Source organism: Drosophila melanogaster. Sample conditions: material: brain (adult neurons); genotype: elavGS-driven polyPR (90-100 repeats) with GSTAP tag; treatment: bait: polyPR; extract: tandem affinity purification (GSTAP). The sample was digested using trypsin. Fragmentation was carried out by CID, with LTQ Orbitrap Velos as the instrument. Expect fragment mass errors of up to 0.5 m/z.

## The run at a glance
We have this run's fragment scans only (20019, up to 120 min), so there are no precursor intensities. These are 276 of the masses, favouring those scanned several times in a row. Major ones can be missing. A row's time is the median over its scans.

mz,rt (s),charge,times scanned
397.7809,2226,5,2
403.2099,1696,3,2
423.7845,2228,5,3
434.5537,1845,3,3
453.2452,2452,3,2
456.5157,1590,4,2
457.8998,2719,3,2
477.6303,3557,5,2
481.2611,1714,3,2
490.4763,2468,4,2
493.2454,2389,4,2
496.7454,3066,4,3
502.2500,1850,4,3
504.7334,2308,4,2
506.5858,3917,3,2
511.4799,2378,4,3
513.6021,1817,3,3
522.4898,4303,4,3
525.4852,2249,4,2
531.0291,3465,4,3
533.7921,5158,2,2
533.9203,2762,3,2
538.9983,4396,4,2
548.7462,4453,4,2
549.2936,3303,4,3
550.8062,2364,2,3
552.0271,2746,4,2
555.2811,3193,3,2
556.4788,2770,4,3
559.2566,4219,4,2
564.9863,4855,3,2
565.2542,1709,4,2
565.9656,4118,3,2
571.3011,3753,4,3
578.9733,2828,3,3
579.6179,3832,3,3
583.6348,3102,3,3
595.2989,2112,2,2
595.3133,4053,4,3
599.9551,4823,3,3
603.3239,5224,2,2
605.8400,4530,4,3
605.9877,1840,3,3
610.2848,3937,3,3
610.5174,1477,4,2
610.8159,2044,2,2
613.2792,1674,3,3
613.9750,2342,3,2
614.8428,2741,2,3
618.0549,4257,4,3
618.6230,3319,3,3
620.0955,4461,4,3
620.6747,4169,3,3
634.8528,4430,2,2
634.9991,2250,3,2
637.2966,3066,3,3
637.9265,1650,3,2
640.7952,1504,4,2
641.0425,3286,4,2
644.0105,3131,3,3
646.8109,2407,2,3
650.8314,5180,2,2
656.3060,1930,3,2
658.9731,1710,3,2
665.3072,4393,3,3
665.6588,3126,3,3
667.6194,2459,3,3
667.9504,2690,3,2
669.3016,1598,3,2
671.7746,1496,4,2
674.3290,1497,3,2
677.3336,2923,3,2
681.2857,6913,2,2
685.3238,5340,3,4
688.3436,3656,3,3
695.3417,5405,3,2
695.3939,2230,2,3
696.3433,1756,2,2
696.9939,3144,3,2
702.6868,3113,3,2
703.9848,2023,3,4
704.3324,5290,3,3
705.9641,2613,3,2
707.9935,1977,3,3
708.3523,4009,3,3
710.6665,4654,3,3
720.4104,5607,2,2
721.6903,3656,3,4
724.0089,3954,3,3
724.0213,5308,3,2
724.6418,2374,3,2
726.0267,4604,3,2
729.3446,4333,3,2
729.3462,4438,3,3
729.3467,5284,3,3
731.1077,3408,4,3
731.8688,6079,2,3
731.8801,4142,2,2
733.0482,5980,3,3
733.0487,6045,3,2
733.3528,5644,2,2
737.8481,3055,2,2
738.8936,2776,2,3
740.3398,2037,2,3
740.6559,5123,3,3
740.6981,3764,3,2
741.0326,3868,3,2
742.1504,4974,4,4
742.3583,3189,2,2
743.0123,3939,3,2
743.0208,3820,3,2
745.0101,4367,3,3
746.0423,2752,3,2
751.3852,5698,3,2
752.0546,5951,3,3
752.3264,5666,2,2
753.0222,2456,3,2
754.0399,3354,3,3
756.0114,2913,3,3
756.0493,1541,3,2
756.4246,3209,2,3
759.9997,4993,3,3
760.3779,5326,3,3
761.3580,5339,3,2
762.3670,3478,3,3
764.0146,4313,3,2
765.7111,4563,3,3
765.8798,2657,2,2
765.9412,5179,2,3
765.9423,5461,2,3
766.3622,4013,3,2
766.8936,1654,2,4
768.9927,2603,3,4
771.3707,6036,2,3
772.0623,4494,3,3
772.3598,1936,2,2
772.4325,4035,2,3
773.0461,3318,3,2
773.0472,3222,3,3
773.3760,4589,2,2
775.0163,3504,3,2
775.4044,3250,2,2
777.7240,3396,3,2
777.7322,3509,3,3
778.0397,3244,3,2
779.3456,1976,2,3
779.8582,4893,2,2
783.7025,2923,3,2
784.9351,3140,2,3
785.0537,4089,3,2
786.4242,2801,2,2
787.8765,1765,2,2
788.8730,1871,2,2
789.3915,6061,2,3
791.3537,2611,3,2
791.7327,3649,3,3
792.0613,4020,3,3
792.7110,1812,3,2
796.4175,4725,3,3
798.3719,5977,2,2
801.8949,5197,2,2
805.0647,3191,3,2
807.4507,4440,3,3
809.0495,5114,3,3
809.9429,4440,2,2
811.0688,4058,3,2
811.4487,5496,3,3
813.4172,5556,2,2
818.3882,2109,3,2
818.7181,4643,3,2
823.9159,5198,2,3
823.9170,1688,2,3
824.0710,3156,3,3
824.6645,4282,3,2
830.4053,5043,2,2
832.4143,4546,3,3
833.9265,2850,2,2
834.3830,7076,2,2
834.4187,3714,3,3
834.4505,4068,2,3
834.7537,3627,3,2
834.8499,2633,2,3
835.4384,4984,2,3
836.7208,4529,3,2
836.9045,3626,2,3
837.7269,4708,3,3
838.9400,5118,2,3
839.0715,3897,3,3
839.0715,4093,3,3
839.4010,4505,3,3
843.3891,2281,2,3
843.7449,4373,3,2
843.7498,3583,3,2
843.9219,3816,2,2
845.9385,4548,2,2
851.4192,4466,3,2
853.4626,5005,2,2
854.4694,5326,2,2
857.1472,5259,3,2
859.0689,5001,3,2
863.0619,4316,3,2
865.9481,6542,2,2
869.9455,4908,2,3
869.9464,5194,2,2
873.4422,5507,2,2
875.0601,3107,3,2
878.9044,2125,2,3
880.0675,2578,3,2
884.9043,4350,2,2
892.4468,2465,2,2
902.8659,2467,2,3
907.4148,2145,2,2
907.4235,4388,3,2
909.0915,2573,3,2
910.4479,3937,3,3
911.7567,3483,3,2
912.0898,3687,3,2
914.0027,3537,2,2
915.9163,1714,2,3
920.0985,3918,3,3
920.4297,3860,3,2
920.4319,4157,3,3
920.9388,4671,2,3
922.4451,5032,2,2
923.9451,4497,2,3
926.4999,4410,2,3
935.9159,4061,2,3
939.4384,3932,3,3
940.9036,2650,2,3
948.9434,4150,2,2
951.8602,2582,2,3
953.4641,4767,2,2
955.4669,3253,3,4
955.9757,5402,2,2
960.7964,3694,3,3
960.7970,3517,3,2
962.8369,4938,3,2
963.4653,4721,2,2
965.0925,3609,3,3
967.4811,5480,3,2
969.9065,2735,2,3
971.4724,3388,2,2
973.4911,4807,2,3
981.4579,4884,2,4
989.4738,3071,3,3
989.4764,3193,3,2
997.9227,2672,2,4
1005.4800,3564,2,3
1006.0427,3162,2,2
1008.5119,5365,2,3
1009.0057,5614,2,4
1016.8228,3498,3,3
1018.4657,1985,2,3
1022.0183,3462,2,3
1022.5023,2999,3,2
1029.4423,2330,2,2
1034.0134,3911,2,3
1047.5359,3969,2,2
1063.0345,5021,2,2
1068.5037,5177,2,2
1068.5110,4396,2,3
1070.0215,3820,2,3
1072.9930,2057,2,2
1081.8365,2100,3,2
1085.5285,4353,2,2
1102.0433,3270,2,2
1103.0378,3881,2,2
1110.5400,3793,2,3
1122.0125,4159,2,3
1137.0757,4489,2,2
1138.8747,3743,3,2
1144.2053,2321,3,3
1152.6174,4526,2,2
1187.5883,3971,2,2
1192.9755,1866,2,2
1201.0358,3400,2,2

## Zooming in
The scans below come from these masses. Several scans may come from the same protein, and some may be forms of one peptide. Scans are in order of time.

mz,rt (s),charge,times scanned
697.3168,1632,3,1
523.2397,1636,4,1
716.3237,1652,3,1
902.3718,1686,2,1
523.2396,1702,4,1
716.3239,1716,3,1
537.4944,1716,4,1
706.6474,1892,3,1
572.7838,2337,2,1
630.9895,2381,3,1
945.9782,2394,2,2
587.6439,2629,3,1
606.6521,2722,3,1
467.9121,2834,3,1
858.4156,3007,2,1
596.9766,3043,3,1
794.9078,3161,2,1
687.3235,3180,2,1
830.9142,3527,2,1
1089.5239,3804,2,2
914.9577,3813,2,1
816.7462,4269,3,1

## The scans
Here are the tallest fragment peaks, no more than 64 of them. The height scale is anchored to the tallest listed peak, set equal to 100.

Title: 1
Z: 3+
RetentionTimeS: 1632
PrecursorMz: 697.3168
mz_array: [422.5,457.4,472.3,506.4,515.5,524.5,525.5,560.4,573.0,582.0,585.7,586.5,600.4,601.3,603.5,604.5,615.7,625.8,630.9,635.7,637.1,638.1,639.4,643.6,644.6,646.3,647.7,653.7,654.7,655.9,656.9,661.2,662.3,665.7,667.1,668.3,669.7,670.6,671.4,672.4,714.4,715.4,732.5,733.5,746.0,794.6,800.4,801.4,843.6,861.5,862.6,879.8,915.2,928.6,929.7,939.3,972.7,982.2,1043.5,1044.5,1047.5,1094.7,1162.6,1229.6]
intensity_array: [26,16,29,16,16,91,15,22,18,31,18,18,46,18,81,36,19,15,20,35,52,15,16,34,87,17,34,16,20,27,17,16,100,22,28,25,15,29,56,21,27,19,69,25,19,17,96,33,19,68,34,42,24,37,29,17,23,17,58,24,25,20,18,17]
Likeliest peptide: GREEQAEQDGEEEGGRVSK [99%]
Protein: Myosin heavy chain, muscle (Mhc, P05661)
Marked peaks:
b4: 472.3
y10^2: 524.5
y11^2: 582.0
b5: 600.4
b5+i: 601.3
y6: 603.5
y6+i: 604.5
b6: 671.4
b6+i: 672.4
y7-H2O: 714.4
y7: 732.5
y7+i: 733.5
y14^2: 746.0
b7: 800.4
y8: 861.5
y8+i: 862.6
b16^2: 879.8
b8: 928.6
y17^2: 939.3
b18^2: 972.7
b9: 1043.5
b9+i: 1044.5
y10: 1047.5
y11: 1162.6
b11: 1229.6

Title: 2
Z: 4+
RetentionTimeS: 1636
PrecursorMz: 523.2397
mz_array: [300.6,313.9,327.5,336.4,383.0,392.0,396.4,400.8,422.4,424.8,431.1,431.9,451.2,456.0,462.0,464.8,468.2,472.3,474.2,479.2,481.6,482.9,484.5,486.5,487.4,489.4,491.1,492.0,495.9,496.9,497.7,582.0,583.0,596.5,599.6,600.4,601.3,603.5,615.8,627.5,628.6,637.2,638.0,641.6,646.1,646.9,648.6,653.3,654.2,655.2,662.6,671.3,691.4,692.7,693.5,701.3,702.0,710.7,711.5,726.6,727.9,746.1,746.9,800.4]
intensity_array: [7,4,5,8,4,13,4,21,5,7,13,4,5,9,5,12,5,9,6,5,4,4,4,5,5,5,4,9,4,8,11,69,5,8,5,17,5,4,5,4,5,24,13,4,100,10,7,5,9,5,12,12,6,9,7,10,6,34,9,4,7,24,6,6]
The same neutral mass as scan 1, at another charge and at about the same time. Recurring here: that scan's b4, b5, b6, b7, y6, y11^2 and y14^2.
Likeliest peptide: GREEQAEQDGEEEGGRVSK [99%]
Protein: Myosin heavy chain, muscle (Mhc, P05661)
Marked peaks:
b7^2: 400.8
b8^2: 464.8
b4: 472.3
y4: 489.4
y11^2: 582.0
b5: 600.4
b5+i: 601.3
y6: 603.5
y12^2: 646.1
b6: 671.3
y13^2: 710.7
y14^2: 746.1
b7: 800.4

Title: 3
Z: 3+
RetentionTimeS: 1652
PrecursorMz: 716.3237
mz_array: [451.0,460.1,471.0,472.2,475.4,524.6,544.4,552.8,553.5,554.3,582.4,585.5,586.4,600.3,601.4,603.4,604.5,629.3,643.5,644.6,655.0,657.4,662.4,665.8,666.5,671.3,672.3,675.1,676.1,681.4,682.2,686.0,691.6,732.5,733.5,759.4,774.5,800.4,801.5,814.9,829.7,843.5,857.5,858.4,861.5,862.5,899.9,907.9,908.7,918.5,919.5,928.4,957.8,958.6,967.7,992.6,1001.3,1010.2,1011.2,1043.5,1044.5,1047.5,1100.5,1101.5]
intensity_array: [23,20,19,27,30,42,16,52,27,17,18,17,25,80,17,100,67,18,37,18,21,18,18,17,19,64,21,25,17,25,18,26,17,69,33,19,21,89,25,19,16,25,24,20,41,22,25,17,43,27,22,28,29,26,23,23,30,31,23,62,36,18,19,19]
Against scan 2, the neutral mass is about 57.02 Da heavier. Recurring here: scan 2's b4, b5, b6, b7 and y6. Shifted by that mass, divided by the ion's charge: that scan's y14^2 to 774.5.
Likeliest peptide: GREEQAEQDGE(cam)EEGGRVSK [50%] / GREEQAEQD(cam)GEEEGGRVSK [10%] / GREEQAEQDGEE(cam)EGGRVSK [10%] / something else [30%]
Same sequence; the site is what is uncertain.
Protein: Myosin heavy chain, muscle (Mhc, P05661), if the peptide is right
Marked peaks for the first candidate:
b4: 472.2
y9^2: 524.6
y10^2: 552.8
y6-NH3: 586.4
b5: 600.3
b5+i: 601.4
y6: 603.4
b6: 671.3
b6+i: 672.3
y7: 732.5
y7+i: 733.5
y14^2: 774.5
b7: 800.4
y8-H2O: 843.5
y8: 861.5
y8+i: 862.5
b16^2: 907.9
b8: 928.4
y17^2: 967.7
b9: 1043.5
b9+i: 1044.5
y9: 1047.5
b10: 1100.5

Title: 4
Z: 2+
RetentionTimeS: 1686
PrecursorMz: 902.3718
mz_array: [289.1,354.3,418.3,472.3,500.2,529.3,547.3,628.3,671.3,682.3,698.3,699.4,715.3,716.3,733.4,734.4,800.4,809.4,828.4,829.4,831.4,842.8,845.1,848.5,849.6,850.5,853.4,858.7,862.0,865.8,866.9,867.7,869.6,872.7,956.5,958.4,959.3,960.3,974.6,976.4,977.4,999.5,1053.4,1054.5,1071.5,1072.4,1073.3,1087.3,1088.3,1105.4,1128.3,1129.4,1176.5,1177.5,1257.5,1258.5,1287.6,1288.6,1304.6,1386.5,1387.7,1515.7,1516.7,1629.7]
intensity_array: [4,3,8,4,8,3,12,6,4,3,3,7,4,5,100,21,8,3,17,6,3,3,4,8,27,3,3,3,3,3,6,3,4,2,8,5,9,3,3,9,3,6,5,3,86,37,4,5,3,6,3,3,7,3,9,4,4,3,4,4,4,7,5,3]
Likeliest peptide: (fo)-GREEQAEQDGEEEGGR [85%] / something else [15%]
Protein: Myosin heavy chain, muscle (Mhc, P05661)
Marked peaks:
y3: 289.1
b3-NH3: 354.3
y4: 418.3
a4: 472.3
b4: 500.2
y5-H2O: 529.3
y5: 547.3
b5: 628.3
a6: 671.3
b6-NH3: 682.3
b6: 699.4
y7-H2O: 715.3
y7-NH3: 716.3
y7: 733.4
y7+i: 734.4
a7: 800.4
b7: 828.4
b7+i: 829.4
y8-NH3: 831.4
y8: 848.5
b8: 956.5
y9-H2O: 958.4
y9-NH3: 959.3
y9-NH3+i: 960.3
y9: 976.4
y9+i: 977.4
b9-H2O: 1053.4
b9: 1071.5
b9+i: 1072.4
y10: 1105.4
y11: 1176.5
y11+i: 1177.5
b11: 1257.5
b11+i: 1258.5
y12-NH3: 1287.6
y12-NH3+i: 1288.6
y12: 1304.6
b12: 1386.5
b12+i: 1387.7
b13: 1515.7
b13+i: 1516.7
b15: 1629.7

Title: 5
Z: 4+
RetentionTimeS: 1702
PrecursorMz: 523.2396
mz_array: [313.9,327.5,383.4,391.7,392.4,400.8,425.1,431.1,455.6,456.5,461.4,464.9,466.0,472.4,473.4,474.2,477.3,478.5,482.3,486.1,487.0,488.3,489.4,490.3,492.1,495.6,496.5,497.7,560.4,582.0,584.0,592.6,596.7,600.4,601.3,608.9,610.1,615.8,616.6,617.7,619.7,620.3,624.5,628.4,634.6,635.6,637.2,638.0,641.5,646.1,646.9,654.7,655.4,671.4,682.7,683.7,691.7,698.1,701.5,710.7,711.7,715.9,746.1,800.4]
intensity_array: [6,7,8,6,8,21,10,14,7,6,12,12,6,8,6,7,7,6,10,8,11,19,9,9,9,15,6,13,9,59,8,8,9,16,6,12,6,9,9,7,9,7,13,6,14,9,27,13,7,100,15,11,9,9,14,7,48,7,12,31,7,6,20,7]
Same precursor as scan 2. Recurring here: that scan's b5, b7, b7^2, b8^2, y11^2, y12^2, y13^2 and y14^2.
Likeliest peptide: GREEQAEQDGEEEGGRVSK [99%]
Protein: Myosin heavy chain, muscle (Mhc, P05661)
Marked peaks:
b7^2: 400.8
b8^2: 464.9
y11^2: 582.0
b5: 600.4
b5+i: 601.3
y12^2: 646.1
y13^2: 710.7
y14^2: 746.1
b7: 800.4

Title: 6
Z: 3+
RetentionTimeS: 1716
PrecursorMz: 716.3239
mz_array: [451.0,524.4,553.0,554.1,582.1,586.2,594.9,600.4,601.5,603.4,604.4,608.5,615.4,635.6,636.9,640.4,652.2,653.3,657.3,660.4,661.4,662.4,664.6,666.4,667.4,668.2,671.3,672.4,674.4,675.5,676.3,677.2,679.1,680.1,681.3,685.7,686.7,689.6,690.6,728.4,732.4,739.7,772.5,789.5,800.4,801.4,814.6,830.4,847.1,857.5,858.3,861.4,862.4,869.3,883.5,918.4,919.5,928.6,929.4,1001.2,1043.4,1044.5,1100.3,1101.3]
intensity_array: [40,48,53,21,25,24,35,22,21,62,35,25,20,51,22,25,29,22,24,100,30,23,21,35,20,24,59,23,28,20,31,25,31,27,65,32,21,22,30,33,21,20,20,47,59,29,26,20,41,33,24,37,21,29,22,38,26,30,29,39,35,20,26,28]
Likeliest peptide: no confident match

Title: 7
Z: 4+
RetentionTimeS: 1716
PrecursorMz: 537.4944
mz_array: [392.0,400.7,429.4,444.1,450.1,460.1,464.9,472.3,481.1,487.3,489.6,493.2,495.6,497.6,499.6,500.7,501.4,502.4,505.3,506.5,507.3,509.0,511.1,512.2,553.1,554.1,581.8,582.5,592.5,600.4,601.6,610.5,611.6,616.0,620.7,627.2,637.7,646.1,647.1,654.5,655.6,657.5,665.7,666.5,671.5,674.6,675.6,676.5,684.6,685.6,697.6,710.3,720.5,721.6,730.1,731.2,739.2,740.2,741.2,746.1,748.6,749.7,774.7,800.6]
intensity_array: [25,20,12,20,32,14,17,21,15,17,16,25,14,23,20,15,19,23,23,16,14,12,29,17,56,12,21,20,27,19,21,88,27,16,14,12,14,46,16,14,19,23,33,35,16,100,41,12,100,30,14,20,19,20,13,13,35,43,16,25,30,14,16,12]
Likeliest peptide: GREEQAEQDGEEE(cam)GGRVSK [15%] / GREEQAEQDGEE(cam)EGGRVSK [15%] / GREEQAEQDGE(cam)EEGGRVSK [5%] / something else [65%]
Same sequence; the site is what is uncertain.
Protein: Myosin heavy chain, muscle (Mhc, P05661), if the peptide is right
Marked peaks for the first candidate:
y12^3: 450.1
b4 or y4-NH3: 472.3
y10^2: 553.1
b5: 600.4
y11^2: 610.5
y12^2: 674.6
y13^2: 739.2

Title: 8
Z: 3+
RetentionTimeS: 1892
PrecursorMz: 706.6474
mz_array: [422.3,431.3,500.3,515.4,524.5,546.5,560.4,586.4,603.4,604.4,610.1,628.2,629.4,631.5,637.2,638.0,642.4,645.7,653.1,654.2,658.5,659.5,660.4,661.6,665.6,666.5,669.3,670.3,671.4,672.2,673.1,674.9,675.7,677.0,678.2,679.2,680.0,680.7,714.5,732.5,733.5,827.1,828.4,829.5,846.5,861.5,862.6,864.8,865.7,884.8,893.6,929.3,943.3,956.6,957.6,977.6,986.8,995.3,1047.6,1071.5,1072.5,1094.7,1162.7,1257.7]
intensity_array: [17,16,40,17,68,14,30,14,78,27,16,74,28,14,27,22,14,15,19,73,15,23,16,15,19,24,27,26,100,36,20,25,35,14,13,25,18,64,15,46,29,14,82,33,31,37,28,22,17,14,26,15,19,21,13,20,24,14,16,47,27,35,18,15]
Against scan 2, this peptide measures about 27.99 Da heavier. Recurring here: scan 2's y6. Shifted by that mass: scan 2's b4 to 500.3, b5 to 628.2, b7 to 828.4.
Likeliest peptide: (fo)-GREEQAEQDGEEEGGRVSK [85%] / something else [15%]
Protein: Myosin heavy chain, muscle (Mhc, P05661)
Marked peaks:
y8^2 or y12^3: 431.3
b4: 500.3
y10^2: 524.5
y5: 546.5
y6: 603.4
y6+i: 604.4
b5: 628.2
y7: 732.5
b7: 828.4
b7+i: 829.5
y8: 861.5
b16^2: 893.6
b17^2: 943.3
b8: 956.6
b8+i: 957.6
b18-H2O^2: 977.6
b18^2: 986.8
y10: 1047.6
b9: 1071.5
b9+i: 1072.5
y11: 1162.7
b11: 1257.7

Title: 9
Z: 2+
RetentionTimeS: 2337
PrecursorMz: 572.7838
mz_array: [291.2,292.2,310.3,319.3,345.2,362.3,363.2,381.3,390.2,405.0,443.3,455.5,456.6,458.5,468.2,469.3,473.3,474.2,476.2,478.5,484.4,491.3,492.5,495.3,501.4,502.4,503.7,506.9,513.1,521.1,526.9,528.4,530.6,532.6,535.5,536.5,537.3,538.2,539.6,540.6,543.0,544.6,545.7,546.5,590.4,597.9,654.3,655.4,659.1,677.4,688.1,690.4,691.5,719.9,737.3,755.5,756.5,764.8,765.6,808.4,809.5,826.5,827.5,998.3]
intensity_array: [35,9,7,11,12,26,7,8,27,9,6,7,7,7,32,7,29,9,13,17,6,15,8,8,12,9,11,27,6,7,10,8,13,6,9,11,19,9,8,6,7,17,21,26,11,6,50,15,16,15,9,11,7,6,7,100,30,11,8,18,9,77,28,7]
Likeliest peptide: GGGFATVSSAYK [99%]
Protein: Myosin heavy chain, muscle (Mhc, P05661)
Marked peaks:
a4: 291.2
y2: 310.3
b4: 319.3
a5: 362.3
y3: 381.3
b5: 390.2
y4: 468.2
y4+i: 469.3
b6-H2O: 473.3
b6-H2O+i: 474.2
b6: 491.3
y5-H2O: 537.3
y11^2: 544.6
b7: 590.4
y6: 654.3
y6+i: 655.4
b8: 677.4
y7: 755.5
y7+i: 756.5
y8-H2O: 808.4
y8: 826.5
y8+i: 827.5

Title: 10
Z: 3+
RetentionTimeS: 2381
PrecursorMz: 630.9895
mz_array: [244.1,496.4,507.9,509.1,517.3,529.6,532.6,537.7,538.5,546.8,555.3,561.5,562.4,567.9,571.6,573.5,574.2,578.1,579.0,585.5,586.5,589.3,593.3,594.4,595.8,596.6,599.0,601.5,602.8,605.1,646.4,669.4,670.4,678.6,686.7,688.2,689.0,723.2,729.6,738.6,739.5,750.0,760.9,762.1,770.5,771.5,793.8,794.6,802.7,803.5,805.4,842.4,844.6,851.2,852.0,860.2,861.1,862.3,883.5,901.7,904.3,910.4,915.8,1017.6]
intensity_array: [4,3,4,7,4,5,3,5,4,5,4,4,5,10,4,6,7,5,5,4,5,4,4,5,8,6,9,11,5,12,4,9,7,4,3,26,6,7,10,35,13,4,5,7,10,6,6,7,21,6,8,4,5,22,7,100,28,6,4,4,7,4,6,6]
Likeliest peptide: ATDQTFSEKLTNTHLGK [99%]
Protein: Myosin heavy chain, muscle (Mhc, P05661)
Marked peaks:
b5: 517.3
y5: 555.3
y16-H2O^3: 601.5
y6: 669.4
y12^2: 688.2
y13-H2O^2: 729.6
y13^2: 738.6
y7: 770.5
y14^2: 802.7
b15^2: 844.6
y15-H2O^2: 851.2
y15^2: 860.2
y8: 883.5
y16^2: 910.4

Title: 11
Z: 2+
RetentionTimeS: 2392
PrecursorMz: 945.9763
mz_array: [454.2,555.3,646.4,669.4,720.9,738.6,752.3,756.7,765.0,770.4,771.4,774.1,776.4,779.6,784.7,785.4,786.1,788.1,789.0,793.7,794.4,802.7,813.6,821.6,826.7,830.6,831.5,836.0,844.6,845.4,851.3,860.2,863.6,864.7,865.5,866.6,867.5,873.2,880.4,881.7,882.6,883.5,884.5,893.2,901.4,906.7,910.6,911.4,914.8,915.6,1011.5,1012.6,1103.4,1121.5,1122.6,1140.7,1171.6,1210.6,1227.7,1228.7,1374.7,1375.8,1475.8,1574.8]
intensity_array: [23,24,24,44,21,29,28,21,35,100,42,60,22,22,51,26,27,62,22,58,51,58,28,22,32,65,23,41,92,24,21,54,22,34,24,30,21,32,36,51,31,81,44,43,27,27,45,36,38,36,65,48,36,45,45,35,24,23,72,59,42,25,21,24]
Same neutral mass as scan 10, in a different charge state and at about the same time. Recurring here: that scan's y5, y6, y7, y8, y13^2, y14^2, y15^2 and y16^2.
Likeliest peptide: ATDQTFSEKLTNTHLGK [90%]
Protein: Myosin heavy chain, muscle (Mhc, P05661)
Marked peaks:
y4: 454.2
y5: 555.3
b6-H2O: 646.4
y6: 669.4
y13^2: 738.6
y7-H2O: 752.3
y7: 770.4
y7+i: 771.4
y14^2: 802.7
b15^2: 844.6
y15^2: 860.2
y8-NH3: 866.6
y8-NH3+i: 867.5
b8: 880.4
y8: 883.5
y8+i: 884.5
y16-H2O^2: 901.4
y16^2: 910.6
y9: 1011.5
y9+i: 1012.6
b10: 1121.5
y10: 1140.7
y11-NH3: 1210.6
y11: 1227.7
y11+i: 1228.7
y12: 1374.7
y12+i: 1375.8
y13: 1475.8
b14: 1574.8

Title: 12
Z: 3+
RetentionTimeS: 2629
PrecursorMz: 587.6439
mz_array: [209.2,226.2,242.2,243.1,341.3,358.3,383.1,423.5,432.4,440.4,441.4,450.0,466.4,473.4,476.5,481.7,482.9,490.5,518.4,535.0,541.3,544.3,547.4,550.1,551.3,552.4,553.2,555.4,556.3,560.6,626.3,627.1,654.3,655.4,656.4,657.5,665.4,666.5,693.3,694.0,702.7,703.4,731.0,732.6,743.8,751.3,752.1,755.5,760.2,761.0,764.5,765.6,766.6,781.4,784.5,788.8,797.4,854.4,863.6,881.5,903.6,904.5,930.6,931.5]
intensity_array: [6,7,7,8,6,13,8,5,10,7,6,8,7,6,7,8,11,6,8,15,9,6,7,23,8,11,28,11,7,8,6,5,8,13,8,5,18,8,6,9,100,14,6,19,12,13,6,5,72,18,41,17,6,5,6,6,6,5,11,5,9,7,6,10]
Likeliest peptide: NKDPLNDTVVDQFKK [99%]
Protein: Myosin heavy chain, muscle (Mhc, P05661)
Marked peaks:
b2-NH3: 226.2
b2: 243.1
b3: 358.3
y7^2: 432.4
b8^2: 450.0
y8^2: 482.9
y14^3: 550.1
b5-NH3: 551.3
y5: 665.4
y5+i: 666.5
y12^2: 702.7
b13^2: 743.8
y13^2: 760.2
y6: 764.5
y6+i: 765.6
b7: 797.4
y7: 863.6

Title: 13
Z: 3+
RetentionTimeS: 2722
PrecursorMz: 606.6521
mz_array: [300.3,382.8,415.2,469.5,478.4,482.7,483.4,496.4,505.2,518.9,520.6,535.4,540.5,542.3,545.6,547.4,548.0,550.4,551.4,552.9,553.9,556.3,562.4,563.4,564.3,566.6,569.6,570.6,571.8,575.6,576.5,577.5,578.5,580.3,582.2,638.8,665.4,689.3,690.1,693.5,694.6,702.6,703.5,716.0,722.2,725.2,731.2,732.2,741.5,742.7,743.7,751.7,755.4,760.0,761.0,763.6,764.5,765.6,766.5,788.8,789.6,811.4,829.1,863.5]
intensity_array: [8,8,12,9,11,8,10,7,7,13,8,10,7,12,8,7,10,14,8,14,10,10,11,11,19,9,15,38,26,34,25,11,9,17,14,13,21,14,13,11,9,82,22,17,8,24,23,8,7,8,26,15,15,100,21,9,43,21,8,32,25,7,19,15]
Likeliest peptide: unknown

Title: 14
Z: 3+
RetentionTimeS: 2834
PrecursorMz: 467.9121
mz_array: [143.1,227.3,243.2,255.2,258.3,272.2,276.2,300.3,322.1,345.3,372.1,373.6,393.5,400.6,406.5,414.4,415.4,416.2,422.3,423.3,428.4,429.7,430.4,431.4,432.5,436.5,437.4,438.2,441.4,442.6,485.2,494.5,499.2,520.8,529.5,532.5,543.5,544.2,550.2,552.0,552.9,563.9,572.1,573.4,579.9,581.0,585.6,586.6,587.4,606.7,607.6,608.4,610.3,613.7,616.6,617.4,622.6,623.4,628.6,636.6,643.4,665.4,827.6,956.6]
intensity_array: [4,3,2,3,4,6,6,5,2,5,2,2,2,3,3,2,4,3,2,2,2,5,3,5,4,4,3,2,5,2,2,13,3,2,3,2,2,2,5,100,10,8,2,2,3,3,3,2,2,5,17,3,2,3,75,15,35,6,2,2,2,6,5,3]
Likeliest peptide: (cam)-IEDEIARLEEK [80%] / IE(cam)DEIARLEEK [5%] / something else [15%]
Same sequence; the site is what is uncertain.
Protein: Myosin heavy chain, muscle (Mhc, P05661)
Marked peaks for the first candidate:
y2-H2O: 258.3
a2: 272.2
y2: 276.2
b2: 300.3
b3: 415.4
y8^2: 494.5
b4: 544.2
y9^2: 552.0
y10-H2O^2: 607.6
y10^2: 616.6

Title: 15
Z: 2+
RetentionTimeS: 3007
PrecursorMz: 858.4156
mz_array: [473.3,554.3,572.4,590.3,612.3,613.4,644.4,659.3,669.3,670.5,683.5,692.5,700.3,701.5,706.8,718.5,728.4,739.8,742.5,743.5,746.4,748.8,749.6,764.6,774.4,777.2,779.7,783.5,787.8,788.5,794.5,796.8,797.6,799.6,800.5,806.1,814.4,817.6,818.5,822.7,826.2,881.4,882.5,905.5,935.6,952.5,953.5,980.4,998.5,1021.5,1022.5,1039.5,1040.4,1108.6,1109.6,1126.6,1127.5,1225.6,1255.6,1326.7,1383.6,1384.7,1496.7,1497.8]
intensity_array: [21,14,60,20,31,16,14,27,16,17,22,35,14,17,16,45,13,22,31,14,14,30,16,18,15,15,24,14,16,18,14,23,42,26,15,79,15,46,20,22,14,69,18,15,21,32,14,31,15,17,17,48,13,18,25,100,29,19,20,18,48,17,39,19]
Against scan 9, this peptide measures about 571.26 Da heavier. Shifted by that mass: that scan's y2 to 881.4 (y7 here), y3 to 952.5 (y8 here), y4 to 1039.5 (y9 here), y6 to 1225.6 (y11 here), y7 to 1326.7 (y12 here).
Likeliest peptide: GGGFATVSSAYKEQLNS [99%]
Protein: Myosin heavy chain, muscle (Mhc, P05661)
Marked peaks:
y5 or b7: 590.3
b8-H2O: 659.3
b14^2: 692.5
y6: 718.5
b9-H2O: 746.4
b16^2: 806.1
y7: 881.4
y7+i: 882.5
y8: 952.5
y8+i: 953.5
b11-H2O: 980.4
b11: 998.5
y9-H2O: 1021.5
y9-NH3: 1022.5
y9: 1039.5
y9+i: 1040.4
b12-H2O: 1108.6
y10: 1126.6
y10+i: 1127.5
y11: 1225.6
b13: 1255.6
y12: 1326.7
b14: 1383.6
b14+i: 1384.7
b15: 1496.7
b15+i: 1497.8

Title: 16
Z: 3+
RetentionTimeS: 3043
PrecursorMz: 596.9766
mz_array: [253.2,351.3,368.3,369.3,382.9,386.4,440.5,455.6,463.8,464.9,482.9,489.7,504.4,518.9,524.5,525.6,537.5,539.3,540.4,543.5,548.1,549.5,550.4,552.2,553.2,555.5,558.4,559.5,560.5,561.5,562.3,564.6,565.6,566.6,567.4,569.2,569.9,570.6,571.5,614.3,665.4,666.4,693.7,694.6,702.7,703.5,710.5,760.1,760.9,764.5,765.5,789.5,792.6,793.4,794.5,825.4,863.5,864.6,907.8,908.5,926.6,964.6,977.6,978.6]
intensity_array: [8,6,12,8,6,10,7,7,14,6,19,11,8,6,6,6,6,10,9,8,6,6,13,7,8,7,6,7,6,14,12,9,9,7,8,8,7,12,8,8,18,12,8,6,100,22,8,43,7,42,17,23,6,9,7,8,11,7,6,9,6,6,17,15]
Against scan 12, the neutral mass is about 28.00 Da heavier. The peaks in common include that scan's y5, y6, y7, y8^2, y12^2 and y13^2. Shifted by that mass, divided by the ion's charge: scan 12's b7 to 825.4, b8^2 to 463.8.
Likeliest peptide: (fo)-NKDPLNDTVVDQFKK [85%] / something else [15%]
Protein: Myosin heavy chain, muscle (Mhc, P05661)
Marked peaks:
b2-H2O: 253.2
b3-H2O: 368.3
b8^2: 463.8
y8^2: 482.9
y4: 550.4
y5: 665.4
y12^2: 702.7
b6: 710.5
y13^2: 760.1
y6: 764.5
y6+i: 765.5
b7: 825.4
y7: 863.5
y7+i: 864.6
b8-H2O: 908.5
b8: 926.6
y8: 964.6

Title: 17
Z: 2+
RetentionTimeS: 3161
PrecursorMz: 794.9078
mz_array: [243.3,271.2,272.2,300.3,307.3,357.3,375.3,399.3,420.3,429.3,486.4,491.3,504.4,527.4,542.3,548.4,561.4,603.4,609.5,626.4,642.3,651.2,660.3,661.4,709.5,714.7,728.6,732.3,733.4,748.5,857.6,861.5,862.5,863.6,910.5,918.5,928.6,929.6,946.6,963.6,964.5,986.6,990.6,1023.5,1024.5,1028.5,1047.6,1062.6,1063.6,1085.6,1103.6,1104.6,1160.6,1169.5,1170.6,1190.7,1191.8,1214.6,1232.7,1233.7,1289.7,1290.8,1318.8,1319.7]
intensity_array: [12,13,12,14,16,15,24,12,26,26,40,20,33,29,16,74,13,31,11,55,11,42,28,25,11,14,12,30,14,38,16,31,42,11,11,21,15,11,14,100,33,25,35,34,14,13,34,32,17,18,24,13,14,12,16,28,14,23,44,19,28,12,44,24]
Likeliest peptide: (cam)-NVQQVTNSIGALC(cam)K [60%] / something else [40%]
Protein: Myosin heavy chain, muscle (Mhc, P05661), if the peptide is right
Marked peaks:
a2: 243.3
b2: 271.2
y2: 307.3
b3: 399.3
y3: 420.3
y4: 491.3
b4: 527.4
y5: 548.4
b5: 626.4
y6: 661.4
b6-H2O: 709.5
y7: 748.5
y8: 862.5
y8+i: 863.6
b8-H2O: 910.5
b8: 928.6
b8+i: 929.6
y9-NH3: 946.6
y9: 963.6
y9+i: 964.5
y10: 1062.6
y10+i: 1063.6
b11: 1169.5
y11: 1190.7
y11+i: 1191.8
y12: 1318.8
y12+i: 1319.7

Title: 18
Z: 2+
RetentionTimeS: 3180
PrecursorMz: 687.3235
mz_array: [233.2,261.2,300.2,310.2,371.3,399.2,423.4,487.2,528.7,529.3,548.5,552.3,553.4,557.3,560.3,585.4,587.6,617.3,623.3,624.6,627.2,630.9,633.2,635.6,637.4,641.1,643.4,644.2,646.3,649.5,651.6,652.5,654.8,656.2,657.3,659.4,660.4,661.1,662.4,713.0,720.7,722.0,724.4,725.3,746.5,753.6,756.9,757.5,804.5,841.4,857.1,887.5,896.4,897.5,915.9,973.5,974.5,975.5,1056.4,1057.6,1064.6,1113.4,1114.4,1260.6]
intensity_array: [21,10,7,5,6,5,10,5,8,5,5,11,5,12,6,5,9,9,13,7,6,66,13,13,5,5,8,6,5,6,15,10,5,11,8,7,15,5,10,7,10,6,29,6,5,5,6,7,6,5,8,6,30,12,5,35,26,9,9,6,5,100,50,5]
Likeliest peptide: LFGC(cam)D(cam)TAELYK [90%]
Protein: Myosin heavy chain, muscle (Mhc, P05661)
Marked peaks:
a2: 233.2
b2: 261.2
b3-H2O: 300.2
y2: 310.2
y3: 423.4
y8^2: 528.7
y4: 552.3
y4+i: 553.4
y9^2: 557.3
y5: 623.3
y10^2: 630.9
y6: 724.4
y6+i: 725.3
y7: 896.4
y7+i: 897.5
y8: 1056.4
y8+i: 1057.6
b9: 1064.6
y9: 1113.4
y9+i: 1114.4
y10: 1260.6

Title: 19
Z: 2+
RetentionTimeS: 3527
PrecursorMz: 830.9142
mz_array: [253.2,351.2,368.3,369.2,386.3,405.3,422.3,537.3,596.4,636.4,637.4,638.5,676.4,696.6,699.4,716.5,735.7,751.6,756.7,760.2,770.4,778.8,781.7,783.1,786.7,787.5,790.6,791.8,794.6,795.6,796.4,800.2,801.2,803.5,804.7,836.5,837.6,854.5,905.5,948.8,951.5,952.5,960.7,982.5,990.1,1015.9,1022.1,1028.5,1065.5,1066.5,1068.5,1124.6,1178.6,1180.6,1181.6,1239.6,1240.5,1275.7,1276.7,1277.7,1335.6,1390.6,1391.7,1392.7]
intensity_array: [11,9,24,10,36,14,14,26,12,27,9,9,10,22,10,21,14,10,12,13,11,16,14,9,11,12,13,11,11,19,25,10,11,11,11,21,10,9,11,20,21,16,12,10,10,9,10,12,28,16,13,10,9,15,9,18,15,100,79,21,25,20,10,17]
Against scan 16, this peptide measures about 128.09 Da lighter. Shifted by that mass, divided by the ion's charge: scan 16's y4 to 422.3 (y3 here), y5 to 537.3 (y4 here), y6 to 636.4 (y5 here), y8 to 836.5 (y7 here), y12^2 to 638.5 (y11^2 here).
Likeliest peptide: (fo)-NKDPLNDTVVDQFK [90%]
Protein: Myosin heavy chain, muscle (Mhc, P05661)
Marked peaks:
b2-H2O: 253.2
b3-H2O: 368.3
b3: 386.3
y3: 422.3
y4: 537.3
b5: 596.4
y5: 636.4
y5+i: 637.4
y11^2: 638.5
y7: 836.5
y7+i: 837.6
y8: 951.5
y8+i: 952.5
y9: 1065.5
y9+i: 1066.5
b10: 1124.6
y10: 1178.6
b11: 1239.6
b11+i: 1240.5
y11: 1275.7
y11+i: 1276.7
y12: 1390.6
y12+i: 1391.7

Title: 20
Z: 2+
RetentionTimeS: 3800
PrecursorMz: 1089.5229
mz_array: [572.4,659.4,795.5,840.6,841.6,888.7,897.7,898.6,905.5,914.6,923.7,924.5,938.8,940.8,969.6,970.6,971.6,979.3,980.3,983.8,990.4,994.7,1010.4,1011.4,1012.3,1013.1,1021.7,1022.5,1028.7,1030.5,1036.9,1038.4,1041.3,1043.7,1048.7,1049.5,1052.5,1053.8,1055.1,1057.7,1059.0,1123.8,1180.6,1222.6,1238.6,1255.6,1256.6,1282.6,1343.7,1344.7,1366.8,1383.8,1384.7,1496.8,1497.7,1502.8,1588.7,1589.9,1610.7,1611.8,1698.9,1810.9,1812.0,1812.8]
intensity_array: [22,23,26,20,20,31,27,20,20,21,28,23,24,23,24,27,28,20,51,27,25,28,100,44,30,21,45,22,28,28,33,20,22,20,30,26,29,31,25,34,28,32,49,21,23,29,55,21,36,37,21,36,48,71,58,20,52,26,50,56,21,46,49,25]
Relative to scan 15, this peptide measures about 462.21 Da heavier. Shared peaks include scan 15's b13, b14 and b15. Shifted by that mass: that scan's y6 to 1180.6 (y10 here), y7 to 1343.7 (y11 here), y10 to 1588.7 (y14 here).
Likeliest peptide: GGGFATVSSAYKEQLNSLM(ox)TT [99%]
Protein: Myosin heavy chain, muscle (Mhc, P05661)
Marked peaks:
b7-H2O: 572.4
b8-H2O: 659.4
y7: 795.5
y8-H2O: 905.5
y9: 1052.5
y10: 1180.6
b13-NH3: 1238.6
b13: 1255.6
y11: 1343.7
y11+i: 1344.7
b14: 1383.8
b15: 1496.8
b15+i: 1497.7
y14: 1588.7
y14+i: 1589.9
b16: 1610.7
b16+i: 1611.8
b18: 1810.9
b18+i: 1812.0

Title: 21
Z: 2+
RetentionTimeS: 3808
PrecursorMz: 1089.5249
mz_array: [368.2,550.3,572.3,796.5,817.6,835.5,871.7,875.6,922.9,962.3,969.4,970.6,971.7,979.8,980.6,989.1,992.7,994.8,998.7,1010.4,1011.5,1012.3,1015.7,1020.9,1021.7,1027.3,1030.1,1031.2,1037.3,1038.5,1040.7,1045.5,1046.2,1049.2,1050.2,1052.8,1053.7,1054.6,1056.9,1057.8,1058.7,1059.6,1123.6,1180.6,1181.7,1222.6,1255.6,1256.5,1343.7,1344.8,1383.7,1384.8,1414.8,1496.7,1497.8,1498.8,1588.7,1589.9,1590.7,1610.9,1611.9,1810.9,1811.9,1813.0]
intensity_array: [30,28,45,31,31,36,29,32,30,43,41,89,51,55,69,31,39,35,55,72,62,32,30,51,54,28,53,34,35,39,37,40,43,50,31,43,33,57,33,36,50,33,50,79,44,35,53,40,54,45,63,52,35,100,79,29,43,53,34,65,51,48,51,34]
Same precursor as scan 20 and at about the same time. Shared peaks include that scan's b14, b15, b16, b18, y9, y10, y11 and y14.
Likeliest peptide: GGGFATVSSAYKEQLNSLM(ox)TT [99%]
Protein: Myosin heavy chain, muscle (Mhc, P05661)
Marked peaks:
y3: 368.2
y5-H2O: 550.3
b7-H2O: 572.3
b10: 835.5
b11: 998.7
y9: 1052.8
y9+i: 1053.7
y10: 1180.6
y10+i: 1181.7
b13: 1255.6
b13+i: 1256.5
y11: 1343.7
y11+i: 1344.8
b14: 1383.7
b14+i: 1384.8
y12: 1414.8
b15: 1496.7
b15+i: 1497.8
y14: 1588.7
y14+i: 1589.9
b16: 1610.9
b16+i: 1611.9
b18: 1810.9
b18+i: 1811.9

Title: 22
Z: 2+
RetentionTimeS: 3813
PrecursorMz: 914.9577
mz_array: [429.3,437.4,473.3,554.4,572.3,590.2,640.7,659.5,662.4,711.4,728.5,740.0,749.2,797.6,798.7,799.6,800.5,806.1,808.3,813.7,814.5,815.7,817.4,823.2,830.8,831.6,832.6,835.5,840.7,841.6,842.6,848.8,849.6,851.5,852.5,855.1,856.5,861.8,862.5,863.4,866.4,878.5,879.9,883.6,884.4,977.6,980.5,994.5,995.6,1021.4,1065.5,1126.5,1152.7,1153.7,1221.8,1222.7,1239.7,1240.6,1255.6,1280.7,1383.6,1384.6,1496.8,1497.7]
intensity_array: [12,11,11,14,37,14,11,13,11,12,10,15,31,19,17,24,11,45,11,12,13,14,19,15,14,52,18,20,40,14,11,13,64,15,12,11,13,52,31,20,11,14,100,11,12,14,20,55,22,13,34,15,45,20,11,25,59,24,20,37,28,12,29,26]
Compared with scan 15, this peptide measures about 113.08 Da heavier. The peaks in common include that scan's b13, b14, b15 and b16^2. Shifted by that mass, divided by the ion's charge: scan 15's b14^2 to 749.2 (b15^2 here), y6 to 831.6 (y7 here), y7 to 994.5 (y8 here), y8 to 1065.5 (y9 here), y9 to 1152.7 (y10 here).
Likeliest peptide: GGGFATVSSAYKEQLNSL [99%]
Protein: Myosin heavy chain, muscle (Mhc, P05661)
Marked peaks:
y4-NH3: 429.3
b6-H2O: 473.3
b7-H2O: 572.3
b7: 590.2
b8-H2O: 659.5
b15^2: 749.2
b16^2: 806.1
y7-NH3: 814.5
b10-H2O: 817.4
y7: 831.6
y7+i: 832.6
b10: 835.5
b17^2: 849.6
y8-NH3: 977.6
b11-H2O: 980.5
y8: 994.5
y8+i: 995.6
y9: 1065.5
b12: 1126.5
y10: 1152.7
y10+i: 1153.7
y11-NH3: 1222.7
y11: 1239.7
y11+i: 1240.6
b13: 1255.6
b14: 1383.6
b14+i: 1384.6
b15: 1496.8
b15+i: 1497.7

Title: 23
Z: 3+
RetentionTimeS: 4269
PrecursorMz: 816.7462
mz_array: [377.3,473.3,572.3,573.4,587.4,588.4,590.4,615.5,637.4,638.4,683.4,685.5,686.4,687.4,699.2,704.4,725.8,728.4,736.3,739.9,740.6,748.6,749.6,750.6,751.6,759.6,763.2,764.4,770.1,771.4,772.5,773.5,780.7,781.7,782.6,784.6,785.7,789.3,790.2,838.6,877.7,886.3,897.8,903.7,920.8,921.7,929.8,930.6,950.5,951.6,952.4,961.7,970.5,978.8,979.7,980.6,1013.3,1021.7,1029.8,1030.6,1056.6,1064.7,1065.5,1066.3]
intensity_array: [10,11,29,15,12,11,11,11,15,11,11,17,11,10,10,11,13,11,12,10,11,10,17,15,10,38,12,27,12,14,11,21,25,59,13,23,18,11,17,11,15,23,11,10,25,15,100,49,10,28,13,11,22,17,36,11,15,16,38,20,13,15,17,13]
Likeliest peptide: GGGFATVSSAYKEQLNSLM(ox)TTLR picked at isotope +1 [70%] / GGGFATVSSAYKEQ(deam)LNSLM(ox)TTLR [15%] / GGGFATVSSAYKEQLN(deam)SLM(ox)TTLR [10%]
Deamidation and a 13C precursor both add about 1 Da.
Protein: Myosin heavy chain, muscle (Mhc, P05661)
Marked peaks for the first candidate:
b6-H2O or y4-NH3: 473.3
b7: 590.4
y5: 637.4
y12^2: 725.8
y20^3: 759.6
b9: 764.4
y15^2: 886.3
y16^2: 929.8
y8: 951.6
y8+i: 952.4
b19^2: 979.7
y18^2: 1029.8
y9: 1064.7

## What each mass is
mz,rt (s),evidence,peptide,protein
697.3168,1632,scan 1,GREEQAEQDGEEEGGRVSK,Mhc
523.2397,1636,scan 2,GREEQAEQDGEEEGGRVSK,Mhc
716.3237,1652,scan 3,GREEQAEQDGE(cam)EEGGRVSK (uncertain),"Mhc, if the peptide is right"
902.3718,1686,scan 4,(fo)-GREEQAEQDGEEEGGR,Mhc
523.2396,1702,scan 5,GREEQAEQDGEEEGGRVSK,Mhc
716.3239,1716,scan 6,unknown,-
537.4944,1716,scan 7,GREEQAEQDGEEE(cam)GGRVSK (only a guess),"Mhc, if the peptide is right"
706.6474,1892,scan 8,(fo)-GREEQAEQDGEEEGGRVSK,Mhc
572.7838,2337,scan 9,GGGFATVSSAYK,Mhc
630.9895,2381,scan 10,ATDQTFSEKLTNTHLGK,Mhc
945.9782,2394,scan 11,ATDQTFSEKLTNTHLGK,Mhc
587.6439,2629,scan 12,NKDPLNDTVVDQFKK,Mhc
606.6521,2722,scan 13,unknown,-
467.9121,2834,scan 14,(cam)-IEDEIARLEEK (site uncertain),Mhc
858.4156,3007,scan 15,GGGFATVSSAYKEQLNS,Mhc
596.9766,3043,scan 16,(fo)-NKDPLNDTVVDQFKK,Mhc
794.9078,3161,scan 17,(cam)-NVQQVTNSIGALC(cam)K (uncertain),"Mhc, if the peptide is right"
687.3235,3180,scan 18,LFGC(cam)D(cam)TAELYK,Mhc
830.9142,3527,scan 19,(fo)-NKDPLNDTVVDQFK,Mhc
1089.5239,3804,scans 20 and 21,GGGFATVSSAYKEQLNSLM(ox)TT,Mhc
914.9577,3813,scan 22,GGGFATVSSAYKEQLNSL,Mhc
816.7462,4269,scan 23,GGGFATVSSAYKEQLNSLM(ox)TTLR picked at isotope +1 (uncertain),Mhc

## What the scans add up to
- Scans 1, 2, 4, 5, 8, 9, 10, 11, 12, 14, 15, 16, 18, 19, 20, 21, 22 and 23: 12 peptides of Myosin heavy chain, muscle (Mhc, P05661). These scans cover residues 367-396, 542-558, 597-611, 642-664 and 844-854 of its 1962 residues. Scans 3, 7 and 17 may belong here too.